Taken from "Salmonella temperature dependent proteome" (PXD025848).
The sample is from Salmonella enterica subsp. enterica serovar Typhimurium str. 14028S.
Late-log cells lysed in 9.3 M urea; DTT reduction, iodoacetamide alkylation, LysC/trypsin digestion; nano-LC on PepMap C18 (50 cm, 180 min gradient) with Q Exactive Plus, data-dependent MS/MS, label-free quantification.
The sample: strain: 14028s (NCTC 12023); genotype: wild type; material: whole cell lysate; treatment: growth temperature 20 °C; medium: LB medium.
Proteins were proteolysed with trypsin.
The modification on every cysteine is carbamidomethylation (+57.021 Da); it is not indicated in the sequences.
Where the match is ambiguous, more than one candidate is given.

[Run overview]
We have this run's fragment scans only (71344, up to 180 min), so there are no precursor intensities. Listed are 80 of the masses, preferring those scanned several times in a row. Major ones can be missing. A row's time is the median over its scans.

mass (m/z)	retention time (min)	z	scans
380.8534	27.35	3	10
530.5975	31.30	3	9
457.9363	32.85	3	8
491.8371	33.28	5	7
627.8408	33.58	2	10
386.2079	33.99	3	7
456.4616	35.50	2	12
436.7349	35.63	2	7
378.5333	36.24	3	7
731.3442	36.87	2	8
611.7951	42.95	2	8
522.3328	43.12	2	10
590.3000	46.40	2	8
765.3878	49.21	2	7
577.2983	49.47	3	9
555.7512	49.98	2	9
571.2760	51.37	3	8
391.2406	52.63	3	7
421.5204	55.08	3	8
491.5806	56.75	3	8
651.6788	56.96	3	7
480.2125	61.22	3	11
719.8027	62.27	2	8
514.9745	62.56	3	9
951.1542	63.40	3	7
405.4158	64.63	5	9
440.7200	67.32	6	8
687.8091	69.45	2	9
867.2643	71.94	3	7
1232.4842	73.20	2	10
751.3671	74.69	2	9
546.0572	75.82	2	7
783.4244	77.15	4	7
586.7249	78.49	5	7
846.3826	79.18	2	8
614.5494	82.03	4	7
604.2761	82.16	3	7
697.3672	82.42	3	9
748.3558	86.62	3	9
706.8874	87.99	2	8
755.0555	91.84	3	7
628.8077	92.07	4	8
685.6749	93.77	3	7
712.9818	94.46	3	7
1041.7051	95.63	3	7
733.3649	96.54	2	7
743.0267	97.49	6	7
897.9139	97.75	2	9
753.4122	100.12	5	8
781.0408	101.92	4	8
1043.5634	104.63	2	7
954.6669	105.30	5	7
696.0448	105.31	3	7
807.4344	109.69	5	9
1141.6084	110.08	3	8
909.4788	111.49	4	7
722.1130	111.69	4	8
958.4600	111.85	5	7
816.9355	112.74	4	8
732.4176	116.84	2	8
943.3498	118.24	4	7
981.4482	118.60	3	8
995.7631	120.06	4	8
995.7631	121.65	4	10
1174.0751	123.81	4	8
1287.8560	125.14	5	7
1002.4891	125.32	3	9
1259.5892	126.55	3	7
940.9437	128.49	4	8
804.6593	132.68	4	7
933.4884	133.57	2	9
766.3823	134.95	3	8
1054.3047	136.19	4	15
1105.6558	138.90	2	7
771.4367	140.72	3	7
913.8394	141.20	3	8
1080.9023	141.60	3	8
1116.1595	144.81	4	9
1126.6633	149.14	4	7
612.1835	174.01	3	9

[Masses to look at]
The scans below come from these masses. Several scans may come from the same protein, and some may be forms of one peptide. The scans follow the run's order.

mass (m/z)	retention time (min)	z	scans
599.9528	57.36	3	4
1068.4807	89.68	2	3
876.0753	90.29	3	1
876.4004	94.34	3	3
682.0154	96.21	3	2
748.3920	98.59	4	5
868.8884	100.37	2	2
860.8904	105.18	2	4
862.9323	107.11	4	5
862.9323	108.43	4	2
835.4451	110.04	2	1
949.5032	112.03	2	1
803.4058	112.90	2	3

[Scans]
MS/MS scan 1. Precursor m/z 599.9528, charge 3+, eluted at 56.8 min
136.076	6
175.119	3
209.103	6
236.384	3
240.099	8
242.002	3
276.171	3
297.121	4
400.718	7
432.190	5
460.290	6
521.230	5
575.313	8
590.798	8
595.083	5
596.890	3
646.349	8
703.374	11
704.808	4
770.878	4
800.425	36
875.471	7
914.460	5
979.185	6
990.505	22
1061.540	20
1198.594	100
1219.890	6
Putative peptide: EQGYYDKNPGADIATR - 0.99
Source protein: sn-glycerol-3-phosphate-binding periplasmic protein UgpB (ugpB, Q7CPK0)
Peak annotations:
| m/z | ion |
|---|---|
| 175.119 | y1 |
| 276.171 | y2 |
| 460.290 | y4 |
| 575.313 | y5 |
| 646.349 | y6 |
| 703.374 | y7 |
| 800.425 | y8 |
| 400.718 | y8^2+ |
| 914.460 | y9 |
| 770.878 | y14^2+ |
| 240.099 | b2-H2O |
| 297.121 | b3-H2O |
| 136.076 | imm Y |

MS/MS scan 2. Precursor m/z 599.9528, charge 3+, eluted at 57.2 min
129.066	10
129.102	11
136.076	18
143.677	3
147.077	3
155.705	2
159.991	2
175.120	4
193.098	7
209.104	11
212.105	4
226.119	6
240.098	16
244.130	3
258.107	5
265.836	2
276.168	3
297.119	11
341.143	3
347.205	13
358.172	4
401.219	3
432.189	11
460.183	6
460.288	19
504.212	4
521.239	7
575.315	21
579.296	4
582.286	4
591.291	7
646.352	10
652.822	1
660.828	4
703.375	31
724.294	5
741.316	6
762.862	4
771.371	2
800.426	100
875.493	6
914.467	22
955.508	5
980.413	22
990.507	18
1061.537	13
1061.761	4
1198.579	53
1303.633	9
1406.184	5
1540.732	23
The same precursor as scan 1 and at about the same time. Recurring here: that scan's y1, y2, y4, y5, y6, y7, y8 and y9.
Putative peptide: EQGYYDKNPGADIATR - 0.99
Source protein: sn-glycerol-3-phosphate-binding periplasmic protein UgpB (ugpB, Q7CPK0)
Peak annotations:
| m/z | ion |
|---|---|
| 175.120 | y1 |
| 276.168 | y2 |
| 347.205 | y3 |
| 460.288 | y4 |
| 575.315 | y5 |
| 646.352 | y6 |
| 703.375 | y7 |
| 800.426 | y8 |
| 914.467 | y9 |
| 579.296 | y11^2+ |
| 660.828 | y12^2+ |
| 1540.732 | y14 |
| 258.107 | b2 |
| 1303.633 | y12-NH3 |
| 240.098 | b2-H2O |
| 297.119 | b3-H2O |
| 460.183 | b4-H2O |
| 980.413 | b8-H2O |
| 129.066 | int GA |
| 212.105 | int NP |
| 226.119 | int PGA |
| 244.130 | int DK |
| 341.143 | int PGAD |
| 358.172 | int DKN |
| 521.239 | int YDKN |
| 136.076 | imm Y |

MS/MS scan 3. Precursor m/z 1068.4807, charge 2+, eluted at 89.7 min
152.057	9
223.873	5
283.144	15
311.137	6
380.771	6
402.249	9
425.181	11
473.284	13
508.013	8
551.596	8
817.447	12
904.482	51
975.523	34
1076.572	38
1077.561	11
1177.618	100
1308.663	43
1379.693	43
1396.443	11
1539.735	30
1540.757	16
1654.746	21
Putative peptide: FYNGDCAMTTASSGSLANIR - 0.99
Source protein: sn-glycerol-3-phosphate-binding periplasmic protein UgpB (ugpB, Q7CPK0)
Peak annotations:
| m/z | ion |
|---|---|
| 402.249 | y3 |
| 473.284 | y4 |
| 817.447 | y8 |
| 904.482 | y9 |
| 975.523 | y10 |
| 1076.572 | y11 |
| 1177.618 | y12 |
| 1308.663 | y13 |
| 1379.693 | y14 |
| 1539.735 | y15 |
| 1654.746 | y16 |
| 311.137 | b2 |
| 425.181 | b3 |
| 283.144 | a2 |

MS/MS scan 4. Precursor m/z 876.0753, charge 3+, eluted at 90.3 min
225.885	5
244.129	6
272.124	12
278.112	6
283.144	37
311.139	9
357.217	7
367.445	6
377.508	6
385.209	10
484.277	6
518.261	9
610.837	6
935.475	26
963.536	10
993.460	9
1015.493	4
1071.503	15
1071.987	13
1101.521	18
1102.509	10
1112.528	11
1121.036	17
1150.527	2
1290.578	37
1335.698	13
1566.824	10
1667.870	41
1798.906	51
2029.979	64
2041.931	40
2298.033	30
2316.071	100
Against scan 3, this peptide measures about 490.26 Da heavier. Recurring here: that scan's b2. Moved by the same mass: that scan's y4 to 963.536 (y8 here), y11 to 1566.824 (y15 here), y12 to 1667.870 (y16 here), y13 to 1798.906 (y17 here), y15 to 2029.979 (y19 here).
Putative peptide: FYNGDCAMTTASSGSLANIRQYAK - 0.90
Source protein: sn-glycerol-3-phosphate-binding periplasmic protein UgpB (ugpB, Q7CPK0)
Peak annotations:
| m/z | ion |
|---|---|
| 963.536 | y8 |
| 610.837 | y11^2+ |
| 1566.824 | y15 |
| 1667.870 | y16 |
| 1798.906 | y17 |
| 935.475 | y18^2+ |
| 2029.979 | y19 |
| 1015.493 | y19^2+ |
| 1101.521 | y21^2+ |
| 2316.071 | y22 |
| 311.139 | b2 |
| 283.144 | a2 |
| 278.112 | int YN |

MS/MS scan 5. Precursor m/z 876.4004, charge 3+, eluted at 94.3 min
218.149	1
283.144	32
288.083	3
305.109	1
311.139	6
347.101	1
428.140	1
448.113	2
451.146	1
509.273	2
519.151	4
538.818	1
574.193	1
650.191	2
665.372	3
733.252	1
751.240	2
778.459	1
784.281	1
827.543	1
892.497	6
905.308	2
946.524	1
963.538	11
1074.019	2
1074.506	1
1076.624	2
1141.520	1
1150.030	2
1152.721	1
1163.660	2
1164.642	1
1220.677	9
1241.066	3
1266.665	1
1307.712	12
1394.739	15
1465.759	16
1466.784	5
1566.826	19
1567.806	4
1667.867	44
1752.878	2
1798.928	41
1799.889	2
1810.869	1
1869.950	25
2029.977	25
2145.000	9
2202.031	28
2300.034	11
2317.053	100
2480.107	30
Against scan 4, the neutral mass is about 0.98 Da heavier. Recurring here: scan 4's b2, y8, y15, y16, y17 and y19. Shifted by that mass: scan 4's y22 to 2317.053.
Putative peptide: FYN[Deamidated]GDCAMTTASSGSLANIRQYAK - 0.90
Source protein: sn-glycerol-3-phosphate-binding periplasmic protein UgpB (ugpB, Q7CPK0)
Peak annotations:
| m/z | ion |
|---|---|
| 218.149 | y2 |
| 509.273 | y4 |
| 665.372 | y5 |
| 778.459 | y6 |
| 892.497 | y7 |
| 963.538 | y8 |
| 1076.624 | y9 |
| 538.818 | y9^2+ |
| 1163.660 | y10 |
| 1220.677 | y11 |
| 1307.712 | y12 |
| 1394.739 | y13 |
| 1465.759 | y14 |
| 1566.826 | y15 |
| 1667.867 | y16 |
| 1798.928 | y17 |
| 1869.950 | y18 |
| 2029.977 | y19 |
| 2145.000 | y20 |
| 2202.031 | y21 |
| 2317.053 | y22 |
| 2480.107 | y23 |
| 311.139 | b2 |
| 946.524 | y8-NH3 |
| 2300.034 | y22-NH3 |
| 1150.030 | y22-H2O^2+ |
| 283.144 | a2 |
| 288.083 | int N[Deamidated]GD |
| 347.101 | int DCA |
| 448.113 | int N[Deamidated]GDC |
| 451.146 | int YN[Deamidated]GD |

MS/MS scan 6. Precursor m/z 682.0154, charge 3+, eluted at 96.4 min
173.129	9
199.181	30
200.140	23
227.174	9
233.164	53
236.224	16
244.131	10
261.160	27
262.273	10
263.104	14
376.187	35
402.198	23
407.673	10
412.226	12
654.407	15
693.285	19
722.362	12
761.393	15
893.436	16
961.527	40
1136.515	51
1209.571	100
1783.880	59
Putative peptide: FLDFLAKPENAAEWHQK - 0.90
Source protein: sn-glycerol-3-phosphate-binding periplasmic protein UgpB (ugpB, Q7CPK0)
Peak annotations:
| m/z | ion |
|---|---|
| 412.226 | y3 |
| 1209.571 | y10 |
| 761.393 | y13^2+ |
| 1783.880 | y15 |
| 261.160 | b2 |
| 376.187 | b3 |
| 233.164 | a2 |
| 200.140 | int AK |
| 263.104 | int DF |

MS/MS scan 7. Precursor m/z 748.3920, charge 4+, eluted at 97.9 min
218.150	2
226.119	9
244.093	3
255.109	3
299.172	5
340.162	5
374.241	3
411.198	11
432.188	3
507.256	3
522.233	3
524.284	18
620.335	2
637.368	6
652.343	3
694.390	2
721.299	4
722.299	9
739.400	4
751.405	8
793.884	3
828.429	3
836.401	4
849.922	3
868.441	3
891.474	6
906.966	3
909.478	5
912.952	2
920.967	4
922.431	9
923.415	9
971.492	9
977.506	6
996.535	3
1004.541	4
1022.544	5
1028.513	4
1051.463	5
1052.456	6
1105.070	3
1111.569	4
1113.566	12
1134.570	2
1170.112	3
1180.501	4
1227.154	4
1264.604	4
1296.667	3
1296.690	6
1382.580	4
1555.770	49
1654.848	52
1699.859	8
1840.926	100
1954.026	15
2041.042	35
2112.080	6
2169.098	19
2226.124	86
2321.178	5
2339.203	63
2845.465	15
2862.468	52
Putative peptide: GAPQNAIIGGASLWVMQGKDKETYTGVAK - 0.99
Source protein: sn-glycerol-3-phosphate-binding periplasmic protein UgpB (ugpB, Q7CPK0)
Peak annotations:
| m/z | ion |
|---|---|
| 218.150 | y2 |
| 374.241 | y4 |
| 739.400 | y7 |
| 868.441 | y8 |
| 996.535 | y9 |
| 1111.569 | y10 |
| 620.335 | y11^2+ |
| 1296.690 | y12 |
| 1555.770 | y14 |
| 1654.848 | y15 |
| 1840.926 | y16 |
| 920.967 | y16^2+ |
| 1954.026 | y17 |
| 977.506 | y17^2+ |
| 2041.042 | y18 |
| 2112.080 | y19 |
| 2169.098 | y20 |
| 2226.124 | y21 |
| 1113.566 | y21^2+ |
| 2339.203 | y22 |
| 1170.112 | y22^2+ |
| 2862.468 | y27 |
| 226.119 | b3 |
| 652.343 | b7 |
| 2321.178 | y22-H2O |
| 2845.465 | y27-NH3 |
| 522.233 | b6-NH3 |
| 299.172 | int NAI |
| 340.162 | int PQN |
| 411.198 | int APQN |
| 524.284 | int PQNAI |
| 637.368 | int PQNAII |

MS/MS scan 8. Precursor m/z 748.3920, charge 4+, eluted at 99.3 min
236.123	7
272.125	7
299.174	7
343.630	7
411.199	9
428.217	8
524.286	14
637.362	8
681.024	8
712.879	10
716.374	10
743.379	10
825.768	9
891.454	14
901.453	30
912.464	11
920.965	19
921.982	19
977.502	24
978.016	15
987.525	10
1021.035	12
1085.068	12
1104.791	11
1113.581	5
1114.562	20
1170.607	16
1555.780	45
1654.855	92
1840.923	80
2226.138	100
The same precursor as scan 7. Recurring here: scan 7's y14, y15, y16, y16^2+, y17^2+, y21 and y21^2+.
Putative peptide: GAPQNAIIGGASLWVMQGKDKETYTGVAK - 0.90
Source protein: sn-glycerol-3-phosphate-binding periplasmic protein UgpB (ugpB, Q7CPK0)
Peak annotations:
| m/z | ion |
|---|---|
| 712.879 | y13^2+ |
| 1555.780 | y14 |
| 1654.855 | y15 |
| 1840.923 | y16 |
| 920.965 | y16^2+ |
| 977.502 | y17^2+ |
| 1021.035 | y18^2+ |
| 681.024 | y18^3+ |
| 1085.068 | y20^2+ |
| 2226.138 | y21 |
| 1113.581 | y21^2+ |
| 912.464 | y16-NH3^2+ |
| 299.174 | int NAI |
| 411.199 | int APQN |
| 524.286 | int PQNAI |

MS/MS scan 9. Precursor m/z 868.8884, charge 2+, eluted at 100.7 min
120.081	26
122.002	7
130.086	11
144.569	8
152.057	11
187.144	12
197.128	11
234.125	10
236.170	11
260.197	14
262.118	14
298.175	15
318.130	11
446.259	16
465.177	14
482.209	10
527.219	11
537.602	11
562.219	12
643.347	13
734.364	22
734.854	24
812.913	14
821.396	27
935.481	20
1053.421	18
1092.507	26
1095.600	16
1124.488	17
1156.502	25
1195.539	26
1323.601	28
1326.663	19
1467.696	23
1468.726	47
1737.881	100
Putative peptide: FNYGVGMM[Oxidation]PYDADIK - 0.50 / FNYGVGM[Oxidation]MPYDADIK - 0.40
Too few site-determining ions to place the modification firmly.
Source protein: sn-glycerol-3-phosphate-binding periplasmic protein UgpB (ugpB, Q7CPK0)
Peak annotations under the best match:
| m/z | ion |
|---|---|
| 260.197 | y2 |
| 446.259 | y4 |
| 821.396 | y7 |
| 1156.502 | y10 |
| 262.118 | b2 |
| 482.209 | b4 |
| 130.086 | y1-NH3 |
| 1092.507 | y10-CH4SO |
| 465.177 | b4-NH3 |
| 234.125 | a2 |
| 120.081 | imm F |

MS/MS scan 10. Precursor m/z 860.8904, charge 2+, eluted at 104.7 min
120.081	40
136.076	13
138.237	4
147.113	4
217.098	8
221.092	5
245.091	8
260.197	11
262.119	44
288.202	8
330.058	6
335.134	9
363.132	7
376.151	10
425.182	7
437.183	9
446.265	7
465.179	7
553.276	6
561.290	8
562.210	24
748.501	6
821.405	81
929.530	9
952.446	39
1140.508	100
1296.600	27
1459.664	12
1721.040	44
Putative peptide: FNYGVGMMPYDADIK - 0.99
Source protein: sn-glycerol-3-phosphate-binding periplasmic protein UgpB (ugpB, Q7CPK0)
Peak annotations:
| m/z | ion |
|---|---|
| 147.113 | y1 |
| 260.197 | y2 |
| 446.265 | y4 |
| 561.290 | y5 |
| 821.405 | y7 |
| 952.446 | y8 |
| 1140.508 | y10 |
| 1296.600 | y12 |
| 1459.664 | y13 |
| 262.119 | b2 |
| 425.182 | b3 |
| 245.091 | b2-NH3 |
| 465.179 | b4-NH3 |
| 221.092 | int YG |
| 335.134 | int NYG |
| 376.151 | int PYD |
| 120.081 | imm F |
| 136.076 | imm Y |

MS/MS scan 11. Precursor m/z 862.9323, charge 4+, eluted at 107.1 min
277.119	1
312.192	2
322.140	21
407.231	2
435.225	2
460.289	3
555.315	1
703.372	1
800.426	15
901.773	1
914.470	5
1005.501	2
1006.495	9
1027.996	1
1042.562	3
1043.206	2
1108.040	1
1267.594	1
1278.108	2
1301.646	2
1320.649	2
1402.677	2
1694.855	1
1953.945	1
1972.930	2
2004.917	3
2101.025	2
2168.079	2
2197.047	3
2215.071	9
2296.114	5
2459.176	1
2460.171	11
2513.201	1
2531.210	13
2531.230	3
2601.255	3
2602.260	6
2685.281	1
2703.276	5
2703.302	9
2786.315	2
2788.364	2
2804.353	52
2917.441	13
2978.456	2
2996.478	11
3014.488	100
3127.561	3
Against scan 1, this peptide measures about 1650.86 Da heavier. Recurring here: scan 1's y4, y7, y8 and y9.
Putative peptide: TGYLPITTAAYELTREQGYYDKNPGADIATR - 0.99
Source protein: sn-glycerol-3-phosphate-binding periplasmic protein UgpB (ugpB, Q7CPK0)
Peak annotations:
| m/z | ion |
|---|---|
| 460.289 | y4 |
| 703.372 | y7 |
| 800.426 | y8 |
| 914.470 | y9 |
| 1042.562 | y10 |
| 1320.649 | y12 |
| 1953.945 | y17 |
| 1027.996 | y18^2+ |
| 2168.079 | y19 |
| 2460.171 | y21 |
| 2531.210 | y22 |
| 2602.260 | y23 |
| 2703.302 | y24 |
| 901.773 | y24^3+ |
| 2804.353 | y25 |
| 1402.677 | y25^2+ |
| 2917.441 | y26 |
| 3014.488 | y27 |
| 1005.501 | y27^3+ |
| 3127.561 | y28 |
| 1043.206 | y28^3+ |
| 322.140 | b3 |
| 435.225 | b4 |
| 2513.201 | y22-H2O |
| 2685.281 | y24-H2O |
| 2996.478 | y27-H2O |
| 2786.315 | b25-NH3 |
| 407.231 | a4 |
| 312.192 | int PIT |
| 555.315 | int PITTAA |

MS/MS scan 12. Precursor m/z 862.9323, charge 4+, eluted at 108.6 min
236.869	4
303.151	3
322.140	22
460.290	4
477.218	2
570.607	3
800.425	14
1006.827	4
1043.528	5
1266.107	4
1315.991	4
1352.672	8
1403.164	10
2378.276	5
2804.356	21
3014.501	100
Same precursor as scan 11, but 2 min later. The peaks in common include that scan's b3, y4, y8, y25 and y27.
Putative peptide: TGYLPITTAAYELTREQGYYDKNPGADIATR - 0.60 / something unlisted - 0.40
Source protein: sn-glycerol-3-phosphate-binding periplasmic protein UgpB (ugpB, Q7CPK0), if the peptide is right
Peak annotations:
| m/z | ion |
|---|---|
| 460.290 | y4 |
| 800.425 | y8 |
| 1266.107 | y22^2+ |
| 2804.356 | y25 |
| 3014.501 | y27 |
| 322.140 | b3 |

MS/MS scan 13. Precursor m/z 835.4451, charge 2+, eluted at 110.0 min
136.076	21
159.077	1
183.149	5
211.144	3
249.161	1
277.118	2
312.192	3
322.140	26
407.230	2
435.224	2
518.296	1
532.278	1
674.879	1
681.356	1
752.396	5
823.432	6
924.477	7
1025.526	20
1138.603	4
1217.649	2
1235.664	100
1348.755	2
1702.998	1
Against scan 11, the neutral mass is about 1778.82 Da lighter. Shared peaks include scan 11's b3 and b4. Moved by the same mass: scan 11's y21 to 681.356 (y5 here), y22 to 752.396 (y6 here), y23 to 823.432 (y7 here), y24 to 924.477 (y8 here), y25 to 1025.526 (y9 here).
Putative peptide: TGYLPITTAAYELTR - 0.99
Source protein: sn-glycerol-3-phosphate-binding periplasmic protein UgpB (ugpB, Q7CPK0)
Peak annotations:
| m/z | ion |
|---|---|
| 518.296 | y4 |
| 681.356 | y5 |
| 752.396 | y6 |
| 823.432 | y7 |
| 924.477 | y8 |
| 1025.526 | y9 |
| 1138.603 | y10 |
| 1235.664 | y11 |
| 1348.755 | y12 |
| 674.879 | y12^2+ |
| 159.077 | b2 |
| 322.140 | b3 |
| 435.224 | b4 |
| 532.278 | b5 |
| 1217.649 | y11-H2O |
| 407.230 | a4 |
| 183.149 | int LP-CO |
| 211.144 | int LP |
| 312.192 | int PIT |
| 136.076 | imm Y |

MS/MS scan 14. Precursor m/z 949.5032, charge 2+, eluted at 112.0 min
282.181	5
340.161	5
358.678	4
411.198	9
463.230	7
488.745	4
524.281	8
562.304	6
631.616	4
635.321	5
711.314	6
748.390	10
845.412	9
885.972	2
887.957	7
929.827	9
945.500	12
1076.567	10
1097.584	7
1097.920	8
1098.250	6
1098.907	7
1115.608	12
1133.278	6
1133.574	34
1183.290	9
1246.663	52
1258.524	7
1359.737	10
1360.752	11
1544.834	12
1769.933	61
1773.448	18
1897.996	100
Compared with scan 7, this peptide measures about 1092.55 Da lighter. Shifted by that mass: that scan's y14 to 463.230 (y4 here), y15 to 562.304 (y5 here), y16 to 748.390 (y6 here), y20 to 1076.567 (y10 here), y21 to 1133.574 (y11 here).
Putative peptide: GAPQNAIIGGASLWVMQGK - 0.99
Source protein: sn-glycerol-3-phosphate-binding periplasmic protein UgpB (ugpB, Q7CPK0)
Peak annotations:
| m/z | ion |
|---|---|
| 463.230 | y4 |
| 562.304 | y5 |
| 748.390 | y6 |
| 1076.567 | y10 |
| 1133.574 | y11 |
| 1246.663 | y12 |
| 1359.737 | y13 |
| 1544.834 | y15 |
| 1769.933 | y17 |
| 635.321 | b7-NH3 |
| 1897.996 | p |
| 340.161 | int PQN |
| 411.198 | int APQN |
| 524.281 | int PQNAI |
| 1360.752 | y13 iso1 |

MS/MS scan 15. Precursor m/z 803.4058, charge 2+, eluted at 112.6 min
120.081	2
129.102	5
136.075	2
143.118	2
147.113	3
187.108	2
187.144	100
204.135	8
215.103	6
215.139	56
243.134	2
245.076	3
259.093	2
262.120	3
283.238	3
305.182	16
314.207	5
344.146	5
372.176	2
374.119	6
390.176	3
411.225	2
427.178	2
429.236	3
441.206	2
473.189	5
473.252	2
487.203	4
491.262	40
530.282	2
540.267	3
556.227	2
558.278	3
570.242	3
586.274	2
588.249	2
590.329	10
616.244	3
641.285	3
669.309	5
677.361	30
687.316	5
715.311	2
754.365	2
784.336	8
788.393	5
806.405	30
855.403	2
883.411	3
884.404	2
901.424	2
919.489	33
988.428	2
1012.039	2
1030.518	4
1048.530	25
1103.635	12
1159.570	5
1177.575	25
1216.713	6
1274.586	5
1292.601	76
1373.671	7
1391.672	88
Putative peptide: TIVDEELESVWTGK - 0.99
Source protein: sn-glycerol-3-phosphate-binding periplasmic protein UgpB (ugpB, Q7CPK0)
Peak annotations:
| m/z | ion |
|---|---|
| 147.113 | y1 |
| 204.135 | y2 |
| 305.182 | y3 |
| 491.262 | y4 |
| 590.329 | y5 |
| 677.361 | y6 |
| 806.405 | y7 |
| 919.489 | y8 |
| 1048.530 | y9 |
| 1177.575 | y10 |
| 1292.601 | y11 |
| 1391.672 | y12 |
| 215.139 | b2 |
| 314.207 | b3 |
| 429.236 | b4 |
| 558.278 | b5 |
| 687.316 | b6 |
| 129.102 | y1-H2O |
| 187.108 | y2-NH3 |
| 473.252 | y4-H2O |
| 788.393 | y7-H2O |
| 1030.518 | y9-H2O |
| 1159.570 | y10-H2O |
| 1274.586 | y11-H2O |
| 1373.671 | y12-H2O |
| 411.225 | b4-H2O |
| 540.267 | b5-H2O |
| 669.309 | b6-H2O |
| 187.144 | a2 |
| 530.282 | a5 |
| 215.103 | int VD |
| 243.134 | int EL |
| 245.076 | int DE |
| 259.093 | int EE |
| 344.146 | int VDE |
| 372.176 | int EEL |
| 374.119 | int DEE |
| 473.189 | int VDEE |
| 487.203 | int DEEL |

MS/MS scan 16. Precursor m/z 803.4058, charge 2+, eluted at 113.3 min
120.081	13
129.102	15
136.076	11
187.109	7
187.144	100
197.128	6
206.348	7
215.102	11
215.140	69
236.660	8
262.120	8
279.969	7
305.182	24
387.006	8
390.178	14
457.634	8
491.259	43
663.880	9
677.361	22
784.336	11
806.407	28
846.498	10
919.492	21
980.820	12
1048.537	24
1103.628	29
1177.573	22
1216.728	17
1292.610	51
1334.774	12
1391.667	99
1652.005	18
Same precursor as scan 15. Shared peaks include scan 15's y4, y6, y7, y8, y9, y10, y11 and y12.
Putative peptide: TIVDEELESVWTGK - 0.99
Source protein: sn-glycerol-3-phosphate-binding periplasmic protein UgpB (ugpB, Q7CPK0)
Peak annotations:
| m/z | ion |
|---|---|
| 305.182 | y3 |
| 491.259 | y4 |
| 677.361 | y6 |
| 806.407 | y7 |
| 919.492 | y8 |
| 1048.537 | y9 |
| 1177.573 | y10 |
| 1292.610 | y11 |
| 1391.667 | y12 |
| 215.140 | b2 |
| 129.102 | y1-H2O |
| 187.109 | y2-NH3 |
| 197.128 | b2-H2O |
| 187.144 | a2 |
| 215.102 | int VD |

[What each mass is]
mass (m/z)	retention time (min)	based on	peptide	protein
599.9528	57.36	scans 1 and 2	EQGYYDKNPGADIATR	ugpB
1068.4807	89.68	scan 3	FYNGDCAMTTASSGSLANIR	ugpB
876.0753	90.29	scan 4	FYNGDCAMTTASSGSLANIRQYAK	ugpB
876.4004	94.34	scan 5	FYN[Deamidated]GDCAMTTASSGSLANIRQYAK	ugpB
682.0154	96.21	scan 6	FLDFLAKPENAAEWHQK	ugpB
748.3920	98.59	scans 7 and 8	GAPQNAIIGGASLWVMQGKDKETYTGVAK	ugpB
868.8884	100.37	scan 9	FNYGVGMM[Oxidation]PYDADIK (site uncertain)	ugpB
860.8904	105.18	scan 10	FNYGVGMMPYDADIK	ugpB
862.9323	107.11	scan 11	TGYLPITTAAYELTREQGYYDKNPGADIATR	ugpB
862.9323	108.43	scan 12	TGYLPITTAAYELTREQGYYDKNPGADIATR (uncertain)	ugpB, if the peptide is right
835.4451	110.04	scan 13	TGYLPITTAAYELTR	ugpB
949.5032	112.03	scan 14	GAPQNAIIGGASLWVMQGK	ugpB
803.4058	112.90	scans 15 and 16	TIVDEELESVWTGK	ugpB

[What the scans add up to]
- Scans 1, 2, 3, 4, 5, 6, 7, 8, 9, 10, 11, 13, 14, 15 and 16: 10 peptides of sn-glycerol-3-phosphate-binding periplasmic protein UgpB (ugpB, Q7CPK0). These scans cover residues 259-374 and 398-411 of its 438 residues. Scan 12 may belong here too.